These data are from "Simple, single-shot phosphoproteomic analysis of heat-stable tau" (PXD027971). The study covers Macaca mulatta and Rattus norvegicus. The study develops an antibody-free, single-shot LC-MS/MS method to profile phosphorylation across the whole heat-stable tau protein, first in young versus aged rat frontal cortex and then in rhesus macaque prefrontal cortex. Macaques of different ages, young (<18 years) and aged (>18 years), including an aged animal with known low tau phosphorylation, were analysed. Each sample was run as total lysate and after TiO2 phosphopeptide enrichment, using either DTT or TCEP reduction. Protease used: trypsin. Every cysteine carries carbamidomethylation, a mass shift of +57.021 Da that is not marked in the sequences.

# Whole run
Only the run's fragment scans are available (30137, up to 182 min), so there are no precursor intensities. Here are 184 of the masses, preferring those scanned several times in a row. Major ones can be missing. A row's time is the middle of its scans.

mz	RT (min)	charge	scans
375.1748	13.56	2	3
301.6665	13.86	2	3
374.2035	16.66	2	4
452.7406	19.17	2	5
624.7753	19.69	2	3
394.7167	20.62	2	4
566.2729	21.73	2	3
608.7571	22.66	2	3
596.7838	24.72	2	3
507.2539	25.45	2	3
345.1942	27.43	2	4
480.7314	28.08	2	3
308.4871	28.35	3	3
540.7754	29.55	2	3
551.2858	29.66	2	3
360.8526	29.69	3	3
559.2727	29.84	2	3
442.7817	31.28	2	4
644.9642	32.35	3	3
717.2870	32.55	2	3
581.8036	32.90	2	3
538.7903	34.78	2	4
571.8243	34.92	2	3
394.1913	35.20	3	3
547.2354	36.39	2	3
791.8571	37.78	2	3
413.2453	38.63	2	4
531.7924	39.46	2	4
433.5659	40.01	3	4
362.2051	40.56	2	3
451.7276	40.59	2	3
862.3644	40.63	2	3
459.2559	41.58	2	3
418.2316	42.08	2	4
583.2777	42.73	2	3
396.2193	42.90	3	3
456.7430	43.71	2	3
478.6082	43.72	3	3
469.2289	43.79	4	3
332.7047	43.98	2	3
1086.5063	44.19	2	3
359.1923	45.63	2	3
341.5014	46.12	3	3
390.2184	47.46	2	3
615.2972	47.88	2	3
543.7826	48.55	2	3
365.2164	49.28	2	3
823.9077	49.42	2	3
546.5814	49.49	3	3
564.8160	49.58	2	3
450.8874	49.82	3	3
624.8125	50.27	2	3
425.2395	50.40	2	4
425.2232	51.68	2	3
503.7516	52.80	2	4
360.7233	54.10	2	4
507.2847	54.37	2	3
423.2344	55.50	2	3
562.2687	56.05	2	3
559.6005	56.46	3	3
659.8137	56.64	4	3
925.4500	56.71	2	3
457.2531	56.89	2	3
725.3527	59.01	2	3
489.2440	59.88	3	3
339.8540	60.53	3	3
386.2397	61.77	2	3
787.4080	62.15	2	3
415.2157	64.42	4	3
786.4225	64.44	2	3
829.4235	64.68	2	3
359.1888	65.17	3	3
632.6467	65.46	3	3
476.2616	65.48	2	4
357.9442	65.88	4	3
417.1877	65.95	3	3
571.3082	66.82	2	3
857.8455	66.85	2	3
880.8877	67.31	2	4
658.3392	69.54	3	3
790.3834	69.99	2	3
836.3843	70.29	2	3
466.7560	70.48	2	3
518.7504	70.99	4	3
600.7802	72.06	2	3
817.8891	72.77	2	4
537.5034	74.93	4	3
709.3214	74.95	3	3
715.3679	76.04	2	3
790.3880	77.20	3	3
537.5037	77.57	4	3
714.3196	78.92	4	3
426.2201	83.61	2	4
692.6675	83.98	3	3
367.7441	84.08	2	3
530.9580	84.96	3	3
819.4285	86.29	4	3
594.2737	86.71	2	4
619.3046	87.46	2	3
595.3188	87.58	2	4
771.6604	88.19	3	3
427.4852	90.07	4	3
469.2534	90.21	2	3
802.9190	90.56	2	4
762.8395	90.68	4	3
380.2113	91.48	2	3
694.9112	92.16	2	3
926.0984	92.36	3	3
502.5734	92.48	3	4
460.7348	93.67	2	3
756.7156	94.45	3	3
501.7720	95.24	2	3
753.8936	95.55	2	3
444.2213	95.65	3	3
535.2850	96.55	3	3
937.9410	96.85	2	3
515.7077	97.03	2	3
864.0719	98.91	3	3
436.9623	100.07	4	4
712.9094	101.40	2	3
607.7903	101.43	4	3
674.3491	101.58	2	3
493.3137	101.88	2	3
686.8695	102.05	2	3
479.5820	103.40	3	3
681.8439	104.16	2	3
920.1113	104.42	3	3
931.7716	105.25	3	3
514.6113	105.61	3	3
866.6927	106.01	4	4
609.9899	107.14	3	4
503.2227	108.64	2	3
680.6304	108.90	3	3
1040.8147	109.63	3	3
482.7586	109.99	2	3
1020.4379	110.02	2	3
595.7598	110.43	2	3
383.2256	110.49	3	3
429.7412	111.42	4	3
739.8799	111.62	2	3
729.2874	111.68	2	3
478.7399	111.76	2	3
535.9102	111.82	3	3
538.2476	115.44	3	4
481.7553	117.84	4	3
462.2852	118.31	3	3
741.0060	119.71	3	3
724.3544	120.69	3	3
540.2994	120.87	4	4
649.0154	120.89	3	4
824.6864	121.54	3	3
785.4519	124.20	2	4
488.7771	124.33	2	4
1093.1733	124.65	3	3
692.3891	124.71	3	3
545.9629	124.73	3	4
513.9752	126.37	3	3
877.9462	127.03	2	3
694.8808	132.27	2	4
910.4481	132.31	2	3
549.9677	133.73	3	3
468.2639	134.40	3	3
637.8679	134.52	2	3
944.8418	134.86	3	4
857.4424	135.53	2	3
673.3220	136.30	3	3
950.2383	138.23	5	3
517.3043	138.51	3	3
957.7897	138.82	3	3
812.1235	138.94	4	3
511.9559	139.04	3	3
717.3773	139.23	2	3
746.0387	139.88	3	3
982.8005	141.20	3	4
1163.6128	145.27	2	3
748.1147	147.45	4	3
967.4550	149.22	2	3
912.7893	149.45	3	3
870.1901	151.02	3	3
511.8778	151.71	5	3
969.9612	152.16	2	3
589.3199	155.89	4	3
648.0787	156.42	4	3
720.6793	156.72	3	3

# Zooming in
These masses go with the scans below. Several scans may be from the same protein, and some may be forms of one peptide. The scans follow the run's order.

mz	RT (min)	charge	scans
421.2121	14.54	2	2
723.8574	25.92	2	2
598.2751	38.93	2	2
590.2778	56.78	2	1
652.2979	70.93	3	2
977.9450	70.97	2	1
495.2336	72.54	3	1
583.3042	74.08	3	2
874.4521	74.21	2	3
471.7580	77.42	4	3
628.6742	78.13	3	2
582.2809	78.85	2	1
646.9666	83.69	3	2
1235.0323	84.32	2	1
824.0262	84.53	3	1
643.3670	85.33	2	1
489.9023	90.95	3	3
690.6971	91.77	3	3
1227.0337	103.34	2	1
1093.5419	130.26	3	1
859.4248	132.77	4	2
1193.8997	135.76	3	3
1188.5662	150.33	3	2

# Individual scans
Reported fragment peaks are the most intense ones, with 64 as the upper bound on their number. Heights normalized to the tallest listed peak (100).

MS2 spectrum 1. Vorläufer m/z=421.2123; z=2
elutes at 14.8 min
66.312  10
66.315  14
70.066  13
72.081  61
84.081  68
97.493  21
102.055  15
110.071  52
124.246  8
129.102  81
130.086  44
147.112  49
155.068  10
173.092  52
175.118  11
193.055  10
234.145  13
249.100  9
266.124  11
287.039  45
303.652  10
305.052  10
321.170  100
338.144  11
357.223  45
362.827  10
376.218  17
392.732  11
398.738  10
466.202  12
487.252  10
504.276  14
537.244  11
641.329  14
Suggested sequence: AEHQAASK
Certainty: confident
Peak identities:
- Imm-K-NH3, 84.081
- Imm-E, 102.055
- Imm-H, 110.071
- y1-H2O, 129.102
- y1-NH3, 130.086
- y1, 147.112
- a2, 173.092
- y2, 234.145
- int HQ, 266.124
- y6++, 321.170
- b3, 338.144
- y4, 376.218
- b4, 466.202
- y5-NH3, 487.252
- y5, 504.276
- b5, 537.244
- y6, 641.329

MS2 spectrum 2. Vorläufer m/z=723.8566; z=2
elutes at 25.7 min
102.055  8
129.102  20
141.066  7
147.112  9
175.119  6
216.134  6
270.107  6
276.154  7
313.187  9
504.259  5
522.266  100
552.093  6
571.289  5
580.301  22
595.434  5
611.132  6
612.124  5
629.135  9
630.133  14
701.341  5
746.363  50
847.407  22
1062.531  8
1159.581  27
Suggested sequence: ASEPSKTPSSAQEK
Certainty: fairly confident
Peak identities:
- Imm-E, 102.055
- y1-H2O, 129.102
- b2-H2O, 141.066
- y1, 147.112
- int SK, 216.134
- b3-H2O, 270.107
- y2, 276.154
- int PSK, 313.187
- y11-H2O++, 571.289
- y11++, 580.301
- b7, 701.341
- y7, 746.363
- y8, 847.407
- y10, 1062.531
- y11, 1159.581

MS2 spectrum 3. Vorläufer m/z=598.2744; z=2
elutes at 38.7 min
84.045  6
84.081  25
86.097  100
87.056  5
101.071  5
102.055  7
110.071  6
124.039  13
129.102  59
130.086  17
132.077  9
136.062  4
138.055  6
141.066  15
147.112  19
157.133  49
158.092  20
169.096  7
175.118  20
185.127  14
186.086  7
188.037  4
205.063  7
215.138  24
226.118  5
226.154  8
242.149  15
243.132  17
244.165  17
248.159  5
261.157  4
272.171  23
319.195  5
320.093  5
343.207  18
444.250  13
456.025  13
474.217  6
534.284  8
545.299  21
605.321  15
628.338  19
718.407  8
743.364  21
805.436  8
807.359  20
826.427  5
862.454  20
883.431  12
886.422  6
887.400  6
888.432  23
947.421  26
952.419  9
Suggested sequence: ALGM[Oxidation]DM[Oxidation]TTAPR
Certainty: confident
Peak identities:
- Imm-L/I, 86.097
- a2, 157.133
- y1-NH3, 158.092
- y1, 175.118
- b2, 185.127
- b3, 242.149
- y2, 272.171
- y3, 343.207
- y4, 444.250
- y5, 545.299
- y6-CH4SO, 628.338
- y7-CH4SO, 743.364
- y7, 807.359
- y9-CH4SO, 947.421

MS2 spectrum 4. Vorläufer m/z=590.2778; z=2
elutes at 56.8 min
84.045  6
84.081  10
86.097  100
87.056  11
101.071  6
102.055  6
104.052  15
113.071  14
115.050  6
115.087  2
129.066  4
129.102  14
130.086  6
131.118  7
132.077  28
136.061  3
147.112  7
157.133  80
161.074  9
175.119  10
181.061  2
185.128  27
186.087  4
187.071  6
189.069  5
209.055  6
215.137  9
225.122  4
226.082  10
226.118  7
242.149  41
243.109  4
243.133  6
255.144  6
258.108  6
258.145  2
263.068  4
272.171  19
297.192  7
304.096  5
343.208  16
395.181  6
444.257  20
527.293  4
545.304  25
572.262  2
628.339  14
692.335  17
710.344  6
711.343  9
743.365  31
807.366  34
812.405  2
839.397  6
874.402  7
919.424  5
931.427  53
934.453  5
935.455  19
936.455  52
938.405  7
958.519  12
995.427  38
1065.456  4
Against scan 3, the neutral mass is about 15.99 Da lighter. The peaks in common include that scan's b2, b3, y1, y2, y3, y4, y5 and y7.
Suggested sequence: ALGMDM[Oxidation]TTAPR
Certainty: confident
Peak identities:
- Imm-L/I, 86.097
- Imm-M, 104.052
- a2, 157.133
- int GM-CO, 161.074
- y1, 175.119
- b2, 185.128
- int GM, 189.069
- b3, 242.149
- y2-NH3, 255.144
- int DM[Oxidation], 263.068
- y2, 272.171
- int GMD, 304.096
- y3, 343.208
- y7-H2O++, 395.181
- y4, 444.257
- y5-H2O, 527.293
- y5, 545.304
- y6-CH4SO, 628.339
- y6, 692.335
- y7-CH4SO, 743.365
- y7, 807.366
- y8-CH4SO, 874.402
- y9-CH4SO, 931.427
- y8, 938.405
- y9, 995.427

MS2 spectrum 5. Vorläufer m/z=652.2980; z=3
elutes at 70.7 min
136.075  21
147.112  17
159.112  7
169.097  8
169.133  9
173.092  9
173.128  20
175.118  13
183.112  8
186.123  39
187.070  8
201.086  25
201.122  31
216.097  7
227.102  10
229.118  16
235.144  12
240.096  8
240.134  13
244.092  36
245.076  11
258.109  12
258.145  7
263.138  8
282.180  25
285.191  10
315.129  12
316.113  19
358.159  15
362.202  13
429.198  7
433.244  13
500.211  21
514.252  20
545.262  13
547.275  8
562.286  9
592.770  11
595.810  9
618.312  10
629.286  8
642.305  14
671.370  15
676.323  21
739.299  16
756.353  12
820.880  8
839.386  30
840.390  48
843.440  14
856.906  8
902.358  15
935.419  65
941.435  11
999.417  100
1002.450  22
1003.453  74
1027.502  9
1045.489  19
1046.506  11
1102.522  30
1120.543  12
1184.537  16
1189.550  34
Suggested sequence: GGEAEDLVGKPYSQDM[Oxidation]SR
Certainty: confident
Peak identities:
- Imm-Y, 136.075
- y1, 175.118
- a3, 216.097
- int GEA-H2O, 240.096
- b3, 244.092
- int GEA, 258.109
- int VGK, 285.191
- b4, 315.129
- int AED, 316.113
- int EDL, 358.159
- int AEDL, 429.198
- y8++, 500.211
- y10++, 592.770
- y11++, 642.305
- y6, 739.299
- y13++, 756.353
- y14++, 820.880
- y7, 902.358
- y8-CH4SO, 935.419
- y8, 999.417
- y10, 1184.537

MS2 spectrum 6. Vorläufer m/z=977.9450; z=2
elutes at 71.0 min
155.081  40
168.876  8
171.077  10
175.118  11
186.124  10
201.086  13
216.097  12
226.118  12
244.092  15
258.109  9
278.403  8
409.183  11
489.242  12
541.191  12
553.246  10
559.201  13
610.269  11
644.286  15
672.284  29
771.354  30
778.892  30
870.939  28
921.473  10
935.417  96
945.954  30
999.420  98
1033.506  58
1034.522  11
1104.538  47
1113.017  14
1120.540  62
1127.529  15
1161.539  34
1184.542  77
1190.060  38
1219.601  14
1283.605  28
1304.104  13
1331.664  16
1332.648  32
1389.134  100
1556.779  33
The same neutral mass as scan 5, in a different charge state and at about the same time. Shared peaks include that scan's b3, y1, y8 and y10.
Suggested sequence: GGEAEDLVGKPYSQDM[Oxidation]SR
Certainty: fairly confident
Peak identities:
- y1, 175.118
- a3, 216.097
- b3, 244.092
- int GEA, 258.109
- y3, 409.183
- b6-H2O, 541.191
- b6, 559.201
- a7, 644.286
- b7, 672.284
- b8, 771.354
- y8-CH4SO, 935.417
- y8, 999.420
- y10-CH4SO, 1120.540
- y9, 1127.529
- y10, 1184.542
- y11-CH4SO, 1219.601
- y11, 1283.605

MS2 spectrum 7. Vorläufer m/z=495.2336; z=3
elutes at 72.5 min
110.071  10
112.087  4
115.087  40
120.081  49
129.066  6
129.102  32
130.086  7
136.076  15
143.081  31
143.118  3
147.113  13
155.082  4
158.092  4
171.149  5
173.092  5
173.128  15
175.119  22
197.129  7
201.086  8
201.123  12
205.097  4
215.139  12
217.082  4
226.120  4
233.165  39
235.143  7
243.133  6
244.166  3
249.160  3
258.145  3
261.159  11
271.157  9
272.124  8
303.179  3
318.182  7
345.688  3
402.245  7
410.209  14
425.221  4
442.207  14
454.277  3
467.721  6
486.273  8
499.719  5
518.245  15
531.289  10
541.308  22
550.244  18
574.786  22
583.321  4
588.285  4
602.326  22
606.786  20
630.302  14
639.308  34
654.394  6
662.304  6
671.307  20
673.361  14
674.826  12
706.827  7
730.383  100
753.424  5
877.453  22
Suggested sequence: AAELTDEEFM[Oxidation]RR
Certainty: confident
Peak identities:
- Imm-R-NH3, 112.087
- a2, 115.087
- Imm-F, 120.081
- b2, 143.081
- y1-NH3, 158.092
- y1, 175.119
- b3, 272.124
- y6-CH4SO++, 410.209
- y6++, 442.207
- y7-CH4SO++, 467.721
- y7++, 499.719
- y8-CH4SO++, 518.245
- y8++, 550.244
- y9-CH4SO++, 574.786
- y9++, 606.786
- y10-CH4SO++, 639.308
- y10-H2O++, 662.304
- y10++, 671.307
- y11-CH4SO++, 674.826
- y11++, 706.827

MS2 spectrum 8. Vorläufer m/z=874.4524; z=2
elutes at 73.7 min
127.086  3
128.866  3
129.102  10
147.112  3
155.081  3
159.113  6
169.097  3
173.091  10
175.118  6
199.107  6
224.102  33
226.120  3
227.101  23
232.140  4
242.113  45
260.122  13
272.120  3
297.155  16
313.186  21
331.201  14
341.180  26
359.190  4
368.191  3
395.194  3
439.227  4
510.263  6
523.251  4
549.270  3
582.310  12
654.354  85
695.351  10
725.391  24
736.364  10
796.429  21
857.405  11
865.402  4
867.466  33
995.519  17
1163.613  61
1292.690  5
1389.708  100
Suggested sequence: ATSVPEPAQAAAPPEVGR
Certainty: confident
Peak identities:
- b2-H2O, 155.081
- int PA, 169.097
- b2, 173.091
- y1, 175.118
- int PE-CO, 199.107
- int PE, 227.101
- y2, 232.140
- b3-H2O, 242.113
- b3, 260.122
- int PAQ, 297.155
- b4-H2O, 341.180
- b4, 359.190
- int PAQA, 368.191
- int PEPA, 395.194
- int PAQAA, 439.227
- int PAQAAA, 510.263
- int PEPAQ, 523.251
- y12++, 582.310
- y6, 654.354
- y14++, 695.351
- y7, 725.391
- y8, 796.429
- y9, 867.466
- y10, 995.519
- y12, 1163.613
- y14, 1389.708

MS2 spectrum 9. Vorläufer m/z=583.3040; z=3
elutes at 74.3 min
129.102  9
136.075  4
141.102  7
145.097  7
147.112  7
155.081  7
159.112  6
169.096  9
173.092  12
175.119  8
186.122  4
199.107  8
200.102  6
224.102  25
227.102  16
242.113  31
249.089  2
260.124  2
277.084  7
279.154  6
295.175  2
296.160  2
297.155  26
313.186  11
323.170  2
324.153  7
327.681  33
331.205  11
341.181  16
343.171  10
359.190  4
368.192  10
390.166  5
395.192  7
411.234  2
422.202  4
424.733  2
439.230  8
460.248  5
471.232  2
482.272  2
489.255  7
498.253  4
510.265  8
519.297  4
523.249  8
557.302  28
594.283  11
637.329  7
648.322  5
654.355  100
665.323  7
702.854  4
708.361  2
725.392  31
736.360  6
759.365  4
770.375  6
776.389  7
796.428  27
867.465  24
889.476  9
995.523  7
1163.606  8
Same neutral mass as scan 8, at another charge. Recurring here: that scan's b4, y1, y6, y7, y8, y9, y10 and y12.
Suggested sequence: ATSVPEPAQAAAPPEVGR
Certainty: confident
Peak identities:
- int PA-CO, 141.102
- a2, 145.097
- b2-H2O, 155.081
- int PA, 169.096
- b2, 173.092
- y1, 175.119
- int PE-CO, 199.107
- int AQ, 200.102
- int PE, 227.102
- b3-H2O, 242.113
- b3, 260.124
- y5++, 279.154
- int PAQ, 297.155
- int PEP, 324.153
- y6++, 327.681
- y3, 331.205
- b4-H2O, 341.181
- b4, 359.190
- int PAQA, 368.192
- int PEPA, 395.192
- int PAQAA, 439.230
- y4, 460.248
- y10-H2O++, 489.255
- int PAQAAA, 510.265
- int PEPAQ, 523.249
- y5, 557.302
- int PEPAQA, 594.283
- y6-NH3, 637.329
- y6, 654.355
- y7-NH3, 708.361
- y7, 725.392
- y8, 796.428
- y9, 867.465
- y10, 995.523
- y12, 1163.606

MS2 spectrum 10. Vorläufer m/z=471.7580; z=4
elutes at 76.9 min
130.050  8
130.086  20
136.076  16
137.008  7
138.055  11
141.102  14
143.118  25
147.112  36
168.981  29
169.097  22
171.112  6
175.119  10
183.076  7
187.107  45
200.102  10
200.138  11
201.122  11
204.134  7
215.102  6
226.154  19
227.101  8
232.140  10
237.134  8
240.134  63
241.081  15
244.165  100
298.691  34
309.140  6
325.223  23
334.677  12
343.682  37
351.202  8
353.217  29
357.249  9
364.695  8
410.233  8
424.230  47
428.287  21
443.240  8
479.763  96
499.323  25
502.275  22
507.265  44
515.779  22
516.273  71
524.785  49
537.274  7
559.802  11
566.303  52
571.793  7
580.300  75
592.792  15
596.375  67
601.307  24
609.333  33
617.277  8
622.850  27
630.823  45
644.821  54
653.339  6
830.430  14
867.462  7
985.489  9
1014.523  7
Suggested sequence: GGPRPRPEPSQEPAALPK
Certainty: confident
Peak identities:
- y1-NH3, 130.086
- int PA-CO, 141.102
- y1, 147.112
- int PA, 169.097
- y2-H2O, 226.154
- int PE, 227.101
- int PAA, 240.134
- y2, 244.165
- y6++, 298.691
- int PAAL, 353.217
- y3, 357.249
- b8++, 424.230
- y4, 428.287
- y5, 499.323
- b10-H2O++, 507.265
- b10++, 516.273
- b11-NH3++, 571.793
- b11++, 580.300
- y6, 596.375
- b12++, 644.821
- b8-NH3, 830.430

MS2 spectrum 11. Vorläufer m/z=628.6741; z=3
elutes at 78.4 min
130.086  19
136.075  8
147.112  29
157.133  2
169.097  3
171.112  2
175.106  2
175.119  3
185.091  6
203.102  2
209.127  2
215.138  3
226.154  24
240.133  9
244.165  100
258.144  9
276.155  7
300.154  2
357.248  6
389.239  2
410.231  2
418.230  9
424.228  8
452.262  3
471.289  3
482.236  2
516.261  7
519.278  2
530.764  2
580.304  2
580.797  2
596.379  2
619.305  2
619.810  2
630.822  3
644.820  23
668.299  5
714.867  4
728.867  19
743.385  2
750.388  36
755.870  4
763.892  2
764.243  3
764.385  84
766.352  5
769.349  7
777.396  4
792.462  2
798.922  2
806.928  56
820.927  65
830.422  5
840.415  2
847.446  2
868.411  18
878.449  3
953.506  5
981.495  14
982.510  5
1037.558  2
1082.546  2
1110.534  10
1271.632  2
The same neutral mass as scan 10, at another charge. Shared peaks include scan 10's b8++, b11++, b12++, y1, y2, y3 and y6.
Suggested sequence: GGPRPRPEPSQEPAALPK
Certainty: fairly confident
Peak identities:
- y1-NH3, 130.086
- y1, 147.112
- int PA, 169.097
- int PS, 185.091
- y2-H2O, 226.154
- int PAA, 240.133
- y2, 244.165
- y3, 357.248
- y8-H2O++, 418.230
- b8++, 424.228
- y10++, 519.278
- b11++, 580.304
- y6, 596.379
- b12++, 644.820
- b14++, 728.867
- y14-NH3++, 750.388
- b15-NH3++, 755.870
- b15++, 764.385
- b16++, 820.927
- b8-NH3, 830.422
- b8, 847.446
- y10, 1037.558

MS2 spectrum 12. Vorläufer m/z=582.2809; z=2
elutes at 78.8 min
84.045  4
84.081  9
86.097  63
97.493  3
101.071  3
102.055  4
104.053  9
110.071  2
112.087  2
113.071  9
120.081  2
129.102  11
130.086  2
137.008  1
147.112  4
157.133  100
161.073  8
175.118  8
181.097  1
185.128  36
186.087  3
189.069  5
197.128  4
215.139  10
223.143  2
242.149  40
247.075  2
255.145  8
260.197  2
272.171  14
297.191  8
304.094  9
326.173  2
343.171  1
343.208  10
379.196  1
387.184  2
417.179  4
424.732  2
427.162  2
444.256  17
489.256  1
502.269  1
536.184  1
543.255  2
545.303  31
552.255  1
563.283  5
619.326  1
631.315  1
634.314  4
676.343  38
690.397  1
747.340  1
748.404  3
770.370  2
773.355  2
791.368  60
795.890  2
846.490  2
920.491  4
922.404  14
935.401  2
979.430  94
Compared with scan 4, the neutral mass is about 15.99 Da lighter. Recurring here: that scan's b2, b3, y1, y2, y3, y4 and y5. Moved by the same mass: that scan's y6 to 676.343, y7 to 791.368, y8 to 922.404, y9 to 979.430.
Suggested sequence: ALGMDMTTAPR
Certainty: confident
Peak identities:
- Imm-L/I, 86.097
- Imm-M, 104.053
- Imm-R-NH3, 112.087
- a2, 157.133
- int GM-CO, 161.073
- y1, 175.118
- b2, 185.128
- int GM, 189.069
- b3, 242.149
- int MD, 247.075
- y2-NH3, 255.145
- y2, 272.171
- int GMD, 304.094
- y3, 343.208
- y7-H2O++, 387.184
- int LGMD, 417.179
- y4, 444.256
- y5, 545.303
- y6, 676.343
- y7-H2O, 773.355
- y7, 791.368
- y8, 922.404
- y9, 979.430

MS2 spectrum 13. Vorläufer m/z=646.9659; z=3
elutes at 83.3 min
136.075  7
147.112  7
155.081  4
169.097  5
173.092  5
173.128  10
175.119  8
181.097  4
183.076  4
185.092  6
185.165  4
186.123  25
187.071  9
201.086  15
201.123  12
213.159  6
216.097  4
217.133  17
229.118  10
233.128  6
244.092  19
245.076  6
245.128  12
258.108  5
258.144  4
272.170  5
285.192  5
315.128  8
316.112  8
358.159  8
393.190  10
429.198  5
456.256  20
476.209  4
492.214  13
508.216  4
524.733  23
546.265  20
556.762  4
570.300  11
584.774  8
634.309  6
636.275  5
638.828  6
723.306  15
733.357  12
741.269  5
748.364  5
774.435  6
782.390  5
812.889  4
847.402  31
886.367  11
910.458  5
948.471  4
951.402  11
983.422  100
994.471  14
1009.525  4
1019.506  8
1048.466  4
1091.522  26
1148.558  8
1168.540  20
Compared with scan 5, this peptide measures about 16.00 Da lighter. The peaks in common include scan 5's b3, b4 and y1. Shifted by that mass, divided by the ion's charge: that scan's y6 to 723.306, y7 to 886.367, y8 to 983.422, y8++ to 492.214, y10 to 1168.540.
Suggested sequence: GGEAEDLVGKPYSQDMSR
Certainty: confident
Peak identities:
- Imm-Y, 136.075
- y1, 175.119
- a3, 216.097
- b3, 244.092
- int GEA, 258.108
- int VGK, 285.192
- b4, 315.128
- int AED, 316.112
- int EDL, 358.159
- y3, 393.190
- int AEDL, 429.198
- int PYSQ, 476.209
- y8++, 492.214
- y4, 508.216
- y10++, 584.774
- y11++, 634.309
- y5, 636.275
- y6, 723.306
- y13++, 748.364
- y14++, 812.889
- y7, 886.367
- y8, 983.422
- y10, 1168.540

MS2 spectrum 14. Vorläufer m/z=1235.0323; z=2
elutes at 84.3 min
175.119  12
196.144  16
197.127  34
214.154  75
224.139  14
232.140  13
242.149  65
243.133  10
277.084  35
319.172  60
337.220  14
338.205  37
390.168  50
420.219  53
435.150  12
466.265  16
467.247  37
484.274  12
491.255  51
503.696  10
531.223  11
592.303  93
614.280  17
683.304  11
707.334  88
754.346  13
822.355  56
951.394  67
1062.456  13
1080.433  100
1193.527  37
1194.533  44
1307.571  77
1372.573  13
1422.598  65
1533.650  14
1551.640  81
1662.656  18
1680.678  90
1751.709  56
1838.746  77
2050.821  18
Suggested sequence: QILEM[Oxidation]SAEEDNLEEDDTATSGR
Certainty: confident
Peak identities:
- y1, 175.119
- a2, 214.154
- b2-H2O, 224.139
- y2, 232.140
- b2, 242.149
- int LE, 243.133
- int EM[Oxidation], 277.084
- y3, 319.172
- b3-H2O, 337.220
- b3-NH3, 338.205
- int LEM[Oxidation], 390.168
- y4, 420.219
- b4-H2O, 466.265
- b4-NH3, 467.247
- b4, 484.274
- y5, 491.255
- y6, 592.303
- b5-NH3, 614.280
- y7, 707.334
- y8, 822.355
- y9, 951.394
- y10, 1080.433
- y11, 1193.527
- y11 iso1, 1194.533
- y12, 1307.571
- b12-NH3, 1372.573
- y13, 1422.598
- y14, 1551.640
- y15-H2O, 1662.656
- y15, 1680.678
- y16, 1751.709
- y17, 1838.746
- y19-CH4SO, 2050.821

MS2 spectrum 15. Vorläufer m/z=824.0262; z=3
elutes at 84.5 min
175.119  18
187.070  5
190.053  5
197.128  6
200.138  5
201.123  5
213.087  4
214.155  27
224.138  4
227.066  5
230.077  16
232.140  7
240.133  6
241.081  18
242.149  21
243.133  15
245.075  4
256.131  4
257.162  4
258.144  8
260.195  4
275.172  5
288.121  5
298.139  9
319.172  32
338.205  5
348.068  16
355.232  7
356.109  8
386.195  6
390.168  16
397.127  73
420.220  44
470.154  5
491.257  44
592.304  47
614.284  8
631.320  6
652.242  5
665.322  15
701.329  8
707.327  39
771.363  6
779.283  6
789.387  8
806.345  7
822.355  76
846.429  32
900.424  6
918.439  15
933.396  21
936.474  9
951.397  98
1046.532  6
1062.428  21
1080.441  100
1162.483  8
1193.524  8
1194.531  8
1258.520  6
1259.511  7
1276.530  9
Suggested sequence: QILEM[Oxidation]SAEEDNLEEDDTATSGR as its M+1 isotope
Certainty: confident
Peak identities:
- y1, 175.119
- a2, 214.155
- b2-H2O, 224.138
- int ED-H2O, 227.066
- int DN, 230.077
- y2, 232.140
- b2, 242.149
- int LE, 243.133
- int ED, 245.075
- y3, 319.172
- b3-NH3, 338.205
- b3, 355.232
- int LEM[Oxidation], 390.168
- y4, 420.220
- y5, 491.257
- y6, 592.304
- b5-NH3, 614.284
- y7, 707.327
- b7-H2O, 771.363
- b7, 789.387
- y8, 822.355
- y9-H2O, 933.396
- y9, 951.397
- y10-H2O, 1062.428
- y10, 1080.441
- b10, 1162.483
- y11, 1193.524
- y11 iso1, 1194.531
- b11-H2O, 1258.520
- b11-NH3, 1259.511
- b11, 1276.530

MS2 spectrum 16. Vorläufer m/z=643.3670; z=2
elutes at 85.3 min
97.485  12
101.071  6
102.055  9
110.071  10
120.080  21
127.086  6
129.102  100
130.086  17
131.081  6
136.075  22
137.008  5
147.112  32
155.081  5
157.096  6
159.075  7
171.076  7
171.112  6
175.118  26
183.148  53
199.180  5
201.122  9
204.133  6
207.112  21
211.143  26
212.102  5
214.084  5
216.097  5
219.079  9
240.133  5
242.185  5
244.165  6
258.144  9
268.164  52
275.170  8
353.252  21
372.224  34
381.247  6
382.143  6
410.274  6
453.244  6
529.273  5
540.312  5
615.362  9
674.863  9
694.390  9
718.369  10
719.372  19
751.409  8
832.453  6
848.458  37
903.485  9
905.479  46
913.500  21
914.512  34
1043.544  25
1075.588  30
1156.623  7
Suggested sequence: PLGLGPGPGPAPGAK
Certainty: confident
Peak identities:
- int GP-CO, 127.086
- y1-H2O, 129.102
- y1-NH3, 130.086
- y1, 147.112
- int GP, 155.081
- int LG, 171.112
- a2, 183.148
- y2-NH3, 201.122
- b2, 211.143
- int GPG, 212.102
- y3-NH3, 258.144
- b3, 268.164
- y3, 275.170
- a4, 353.252
- y4, 372.224
- b4, 381.247
- y11++, 453.244
- y6, 540.312
- y8, 694.390
- y9, 751.409
- y10, 848.458
- y11, 905.479
- b11, 914.512
- y13, 1075.588

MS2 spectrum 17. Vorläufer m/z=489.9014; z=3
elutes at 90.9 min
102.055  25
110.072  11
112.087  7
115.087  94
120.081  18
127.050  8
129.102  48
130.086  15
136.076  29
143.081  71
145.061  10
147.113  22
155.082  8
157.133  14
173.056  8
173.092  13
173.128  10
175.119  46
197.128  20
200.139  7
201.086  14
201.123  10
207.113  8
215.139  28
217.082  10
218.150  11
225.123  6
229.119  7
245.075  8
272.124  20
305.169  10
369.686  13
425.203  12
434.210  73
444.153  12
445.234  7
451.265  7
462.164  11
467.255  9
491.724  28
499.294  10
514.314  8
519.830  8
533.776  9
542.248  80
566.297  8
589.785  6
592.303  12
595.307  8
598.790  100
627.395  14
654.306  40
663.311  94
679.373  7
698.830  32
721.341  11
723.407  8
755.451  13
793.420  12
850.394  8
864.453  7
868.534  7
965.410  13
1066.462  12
Against scan 7, this peptide measures about 16.00 Da lighter. The peaks in common include that scan's b2, b3 and y1. Moved by the same mass, divided by the ion's charge: scan 7's y6++ to 434.210, y7++ to 491.724, y8++ to 542.248, y9++ to 598.790, y10++ to 663.311.
Suggested sequence: AAELTDEEFMRR
Certainty: confident
Peak identities:
- Imm-E, 102.055
- Imm-R-NH3, 112.087
- a2, 115.087
- Imm-F, 120.081
- b2, 143.081
- int AE-CO, 173.092
- y1, 175.119
- int LT-H2O, 197.128
- int AE, 201.086
- int LT, 215.139
- int TD, 217.082
- int DE, 245.075
- b3, 272.124
- y4++, 305.169
- y5++, 369.686
- y6-H2O++, 425.203
- y6++, 434.210
- y3-NH3, 445.234
- y7++, 491.724
- y8++, 542.248
- y9-H2O++, 589.785
- y4-NH3, 592.303
- y9++, 598.790
- y10-H2O++, 654.306
- y10++, 663.311
- y11++, 698.830
- y5-NH3, 721.341
- y6-NH3, 850.394
- y7-NH3, 965.410
- y8-NH3, 1066.462

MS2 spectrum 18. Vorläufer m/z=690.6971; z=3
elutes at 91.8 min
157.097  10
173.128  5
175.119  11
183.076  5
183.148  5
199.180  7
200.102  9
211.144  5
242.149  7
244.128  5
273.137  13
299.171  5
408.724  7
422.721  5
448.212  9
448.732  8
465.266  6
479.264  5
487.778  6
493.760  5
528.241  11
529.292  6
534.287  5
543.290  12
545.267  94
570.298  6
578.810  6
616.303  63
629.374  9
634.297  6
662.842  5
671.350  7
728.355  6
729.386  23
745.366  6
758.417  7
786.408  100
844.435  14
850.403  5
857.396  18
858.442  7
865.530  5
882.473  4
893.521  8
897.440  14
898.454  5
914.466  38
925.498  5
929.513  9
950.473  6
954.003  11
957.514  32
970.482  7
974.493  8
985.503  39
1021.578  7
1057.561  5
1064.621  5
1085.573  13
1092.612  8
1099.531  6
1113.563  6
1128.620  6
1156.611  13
Suggested sequence: VGSSM[Oxidation]RPLLQAQGLAPSGER
Certainty: confident
Peak identities:
- b2, 157.097
- y1, 175.119
- int PL-CO, 183.148
- int QA, 200.102
- int PL, 211.144
- int LQ, 242.149
- b3, 244.128
- y5++, 273.137
- int QGL, 299.171
- b8++, 422.721
- y4, 448.212
- y9-H2O++, 448.732
- b9++, 479.264
- y5-NH3, 528.241
- b10-H2O++, 534.287
- b10++, 543.290
- y5, 545.267
- b11-NH3++, 570.298
- b11++, 578.810
- y6, 616.303
- b6, 634.297
- b13-NH3++, 662.842
- b13++, 671.350
- y7, 729.386
- y8, 786.408
- b8, 844.435
- b9-CH4SO, 893.521
- y9-NH3, 897.440
- y9, 914.466
- b9, 957.514
- y10, 985.503
- b10-CH4SO, 1021.578
- b10, 1085.573
- b11-CH4SO, 1092.612
- y11, 1113.563
- a11, 1128.620
- b11, 1156.611

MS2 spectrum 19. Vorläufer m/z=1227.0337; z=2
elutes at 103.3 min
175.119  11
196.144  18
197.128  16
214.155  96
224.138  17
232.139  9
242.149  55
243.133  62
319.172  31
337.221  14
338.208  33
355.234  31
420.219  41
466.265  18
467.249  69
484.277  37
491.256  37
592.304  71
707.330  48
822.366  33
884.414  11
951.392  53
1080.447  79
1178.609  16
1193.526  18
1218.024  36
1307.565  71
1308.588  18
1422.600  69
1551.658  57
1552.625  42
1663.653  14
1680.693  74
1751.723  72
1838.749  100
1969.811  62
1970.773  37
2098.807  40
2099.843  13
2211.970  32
Against scan 14, the neutral mass is about 16.00 Da lighter. Shared peaks include scan 14's y10, y11, y12, y13, y14, y15, y16 and y17.
Suggested sequence: QILEMSAEEDNLEEDDTATSGR
Certainty: confident
Peak identities:
- y1, 175.119
- a2, 214.155
- b2-H2O, 224.138
- y2, 232.139
- b2, 242.149
- int LE, 243.133
- y3, 319.172
- b3-H2O, 337.221
- b3-NH3, 338.208
- b3, 355.234
- y4, 420.219
- b4-H2O, 466.265
- b4-NH3, 467.249
- b4, 484.277
- y5, 491.256
- y6, 592.304
- y7, 707.330
- y8, 822.366
- b8-H2O, 884.414
- y9, 951.392
- y10, 1080.447
- y11, 1193.526
- precursor-H2O++, 1218.024
- y12, 1307.565
- y13, 1422.600
- y14, 1551.658
- y15-NH3, 1663.653
- y15, 1680.693
- y16, 1751.723
- y17, 1838.749
- y18, 1969.811
- y19, 2098.807

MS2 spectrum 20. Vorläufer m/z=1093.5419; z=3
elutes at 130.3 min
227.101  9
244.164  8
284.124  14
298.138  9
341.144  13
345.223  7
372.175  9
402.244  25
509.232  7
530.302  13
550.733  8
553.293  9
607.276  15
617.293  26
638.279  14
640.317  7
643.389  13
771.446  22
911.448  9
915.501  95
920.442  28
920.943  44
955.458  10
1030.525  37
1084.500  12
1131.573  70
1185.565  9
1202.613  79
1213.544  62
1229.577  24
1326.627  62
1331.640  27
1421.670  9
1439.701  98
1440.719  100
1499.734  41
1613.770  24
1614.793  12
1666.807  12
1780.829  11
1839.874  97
Suggested sequence: LPHNATTGYEELLPEGGPAEATDGSGALQGGLR
Certainty: fairly confident
Peak identities:
- int PE, 227.101
- int PEG, 284.124
- int PAE, 298.138
- int PEGG, 341.144
- y3, 345.223
- int EEL, 372.175
- y4, 402.244
- int PEGGPA, 509.232
- y5, 530.302
- b11++, 607.276
- y6, 643.389
- y8, 771.446
- y10, 915.501
- y20++, 920.442
- y20++ iso1, 920.943
- b9, 955.458
- y11, 1030.525
- b10, 1084.500
- y12, 1131.573
- y13, 1202.613
- b11, 1213.544
- b12, 1326.627
- y14, 1331.640
- b13, 1439.701
- y16, 1499.734
- y18, 1613.770
- y20, 1839.874

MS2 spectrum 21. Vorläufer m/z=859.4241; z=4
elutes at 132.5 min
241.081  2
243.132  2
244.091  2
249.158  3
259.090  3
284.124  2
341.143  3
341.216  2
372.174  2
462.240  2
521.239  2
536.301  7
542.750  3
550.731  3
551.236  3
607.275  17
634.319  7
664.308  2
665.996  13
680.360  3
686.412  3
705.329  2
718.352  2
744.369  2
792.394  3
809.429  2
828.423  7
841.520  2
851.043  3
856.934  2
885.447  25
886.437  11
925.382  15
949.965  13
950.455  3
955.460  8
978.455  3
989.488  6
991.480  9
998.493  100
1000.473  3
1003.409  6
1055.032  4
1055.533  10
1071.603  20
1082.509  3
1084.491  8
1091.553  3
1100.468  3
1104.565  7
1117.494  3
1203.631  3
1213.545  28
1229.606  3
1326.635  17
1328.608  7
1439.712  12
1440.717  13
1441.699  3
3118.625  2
Relative to scan 20, this peptide measures about 156.06 Da heavier. Recurring here: that scan's b9, b10, b11, b11++, b12 and b13. Shifted by that mass, divided by the ion's charge: that scan's y20++ to 998.493 (y21++ here).
Suggested sequence: LPHNATTGYEELLPEGGPAEATDGSGALQGGLRR
Certainty: fairly confident
Peak identities:
- int EE-H2O, 241.081
- int EL, 243.132
- int EGG, 244.091
- int EE, 259.090
- int PEG, 284.124
- int PEGG, 341.143
- int EEL, 372.174
- b4, 462.240
- y11++, 536.301
- b10++, 542.750
- b11++, 607.275
- b6, 634.319
- y21+++, 665.996
- y6, 686.412
- b7-NH3, 718.352
- y15++, 744.369
- b8, 792.394
- y17++, 828.423
- y18++, 856.934
- y19++, 885.447
- y20++, 949.965
- b9, 955.460
- y21-H2O++, 989.488
- y21++, 998.493
- y22++, 1055.032
- y11, 1071.603
- b10, 1084.491
- b11, 1213.545
- b12, 1326.635
- b13, 1439.712
- b13 iso1, 1440.717

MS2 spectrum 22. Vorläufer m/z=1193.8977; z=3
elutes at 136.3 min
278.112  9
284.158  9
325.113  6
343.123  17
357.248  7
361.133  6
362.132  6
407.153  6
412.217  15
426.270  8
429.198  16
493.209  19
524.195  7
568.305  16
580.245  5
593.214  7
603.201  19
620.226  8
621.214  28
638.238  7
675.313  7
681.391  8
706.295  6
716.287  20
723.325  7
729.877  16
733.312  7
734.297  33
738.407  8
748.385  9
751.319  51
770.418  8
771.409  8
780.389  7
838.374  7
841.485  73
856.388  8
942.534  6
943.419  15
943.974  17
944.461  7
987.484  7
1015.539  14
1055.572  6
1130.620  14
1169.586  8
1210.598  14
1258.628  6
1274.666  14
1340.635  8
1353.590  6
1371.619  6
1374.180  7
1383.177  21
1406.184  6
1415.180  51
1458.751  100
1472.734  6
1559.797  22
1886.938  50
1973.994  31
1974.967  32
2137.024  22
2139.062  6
Suggested sequence: SGSEYNLPTFM[Oxidation]SLYSPTETPSGSSTTPSSGRPLK
Certainty: fairly confident
Peak identities:
- int YN, 278.112
- b4-H2O, 343.123
- y3, 357.248
- b4, 361.133
- int EYN, 407.153
- int PTET, 429.198
- int PTFM[Oxidation], 493.209
- b5, 524.195
- int PTFM[Oxidation]S, 580.245
- b6-H2O, 620.226
- b6-NH3, 621.214
- b6, 638.238
- a7, 723.325
- y15++, 729.877
- b7-H2O, 733.312
- b7-NH3, 734.297
- b7, 751.319
- y8, 841.485
- y9, 942.534
- y19++, 943.974
- y20++, 987.484
- y11, 1130.620
- y13, 1274.666
- y27-CH4SO++, 1383.177
- y27-H2O++, 1406.184
- y27++, 1415.180
- y15, 1458.751
- y16, 1559.797
- y19, 1886.938
- y21, 2137.024

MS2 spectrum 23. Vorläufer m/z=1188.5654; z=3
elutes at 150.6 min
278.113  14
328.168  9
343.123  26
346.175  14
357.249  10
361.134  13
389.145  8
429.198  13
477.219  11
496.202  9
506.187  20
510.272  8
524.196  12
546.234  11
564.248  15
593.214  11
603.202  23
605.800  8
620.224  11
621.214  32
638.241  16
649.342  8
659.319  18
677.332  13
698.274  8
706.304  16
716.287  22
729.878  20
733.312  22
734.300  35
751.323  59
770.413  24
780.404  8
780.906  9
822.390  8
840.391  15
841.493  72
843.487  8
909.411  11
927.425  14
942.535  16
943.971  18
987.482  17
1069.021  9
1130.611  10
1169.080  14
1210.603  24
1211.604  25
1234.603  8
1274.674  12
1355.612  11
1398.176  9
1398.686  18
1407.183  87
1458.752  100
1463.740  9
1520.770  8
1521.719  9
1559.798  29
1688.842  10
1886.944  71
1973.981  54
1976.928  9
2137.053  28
Compared with scan 22, this peptide measures about 16.00 Da lighter. Shared peaks include that scan's y13, y15, y15++, y16, y19, y19++, y20++ and y21. Shifted by that mass, divided by the ion's charge: scan 22's y27++ to 1407.183.
Suggested sequence: SGSEYNLPTFMSLYSPTETPSGSSTTPSSGRPLK
Certainty: confident
Peak identities:
- int YN, 278.113
- int PTF-H2O, 328.168
- b4-H2O, 343.123
- int PTF, 346.175
- y3, 357.249
- b4, 361.134
- int PTET, 429.198
- int PTFM, 477.219
- a5, 496.202
- b5-H2O, 506.187
- b5, 524.196
- int PTFMS, 564.248
- b6-H2O, 620.224
- b6-NH3, 621.214
- b6, 638.241
- int PTFMSL, 677.332
- y15++, 729.878
- b7-H2O, 733.312
- b7-NH3, 734.300
- b7, 751.323
- y16++, 780.404
- y16++ iso1, 780.906
- y8, 841.493
- y9, 942.535
- y19++, 943.971
- y20++, 987.482
- y21++, 1069.021
- y11, 1130.611
- y23++, 1169.080
- y24++, 1234.603
- y13, 1274.674
- y27-H2O++, 1398.176
- y27-NH3++, 1398.686
- y27++, 1407.183
- y15, 1458.752
- y28++, 1463.740
- y16, 1559.798
- y17, 1688.842
- y19, 1886.944
- y20, 1973.981
- y21, 2137.053

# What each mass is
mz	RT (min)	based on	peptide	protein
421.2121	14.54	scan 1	AEHQAASK	BSN
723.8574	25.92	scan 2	ASEPSKTPSSAQEK	BSN
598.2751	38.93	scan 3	ALGM[Oxidation]DM[Oxidation]TTAPR	BSN
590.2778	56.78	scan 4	ALGMDM[Oxidation]TTAPR	BSN
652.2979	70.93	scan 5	GGEAEDLVGKPYSQDM[Oxidation]SR	BSN
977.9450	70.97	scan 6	GGEAEDLVGKPYSQDM[Oxidation]SR	BSN
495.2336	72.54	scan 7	AAELTDEEFM[Oxidation]RR	BSN
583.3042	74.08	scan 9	ATSVPEPAQAAAPPEVGR	BSN
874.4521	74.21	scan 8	ATSVPEPAQAAAPPEVGR	BSN
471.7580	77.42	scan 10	GGPRPRPEPSQEPAALPK	BSN
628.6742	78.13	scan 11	GGPRPRPEPSQEPAALPK	BSN
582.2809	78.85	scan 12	ALGMDMTTAPR	BSN
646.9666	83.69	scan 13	GGEAEDLVGKPYSQDMSR	BSN
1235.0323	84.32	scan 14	QILEM[Oxidation]SAEEDNLEEDDTATSGR	BSN
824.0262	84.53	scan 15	QILEM[Oxidation]SAEEDNLEEDDTATSGR as its M+1 isotope	BSN
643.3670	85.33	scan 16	PLGLGPGPGPAPGAK	BSN
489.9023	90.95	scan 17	AAELTDEEFMRR	BSN
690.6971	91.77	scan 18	VGSSM[Oxidation]RPLLQAQGLAPSGER	BSN
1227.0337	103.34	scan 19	QILEMSAEEDNLEEDDTATSGR	BSN
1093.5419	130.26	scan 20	LPHNATTGYEELLPEGGPAEATDGSGALQGGLR	BSN
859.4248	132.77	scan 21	LPHNATTGYEELLPEGGPAEATDGSGALQGGLRR	BSN
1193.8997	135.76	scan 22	SGSEYNLPTFM[Oxidation]SLYSPTETPSGSSTTPSSGRPLK	BSN
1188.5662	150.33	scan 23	SGSEYNLPTFMSLYSPTETPSGSSTTPSSGRPLK	BSN

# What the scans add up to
- Scans 1, 2, 3, 4, 5, 6, 7, 8, 9, 10, 11, 12, 13, 14, 15, 16, 17, 18, 19, 20, 21, 22 and 23: 13 peptides of Bassoon presynaptic cytomatrix protein (BSN, F7G7A7). These scans cover residues 4-14, 63-80, 178-192, 222-229, 374-387, 437-454, 506-525, 614-647, 657-674, 677-710 and 929-962 of its 3722 residues.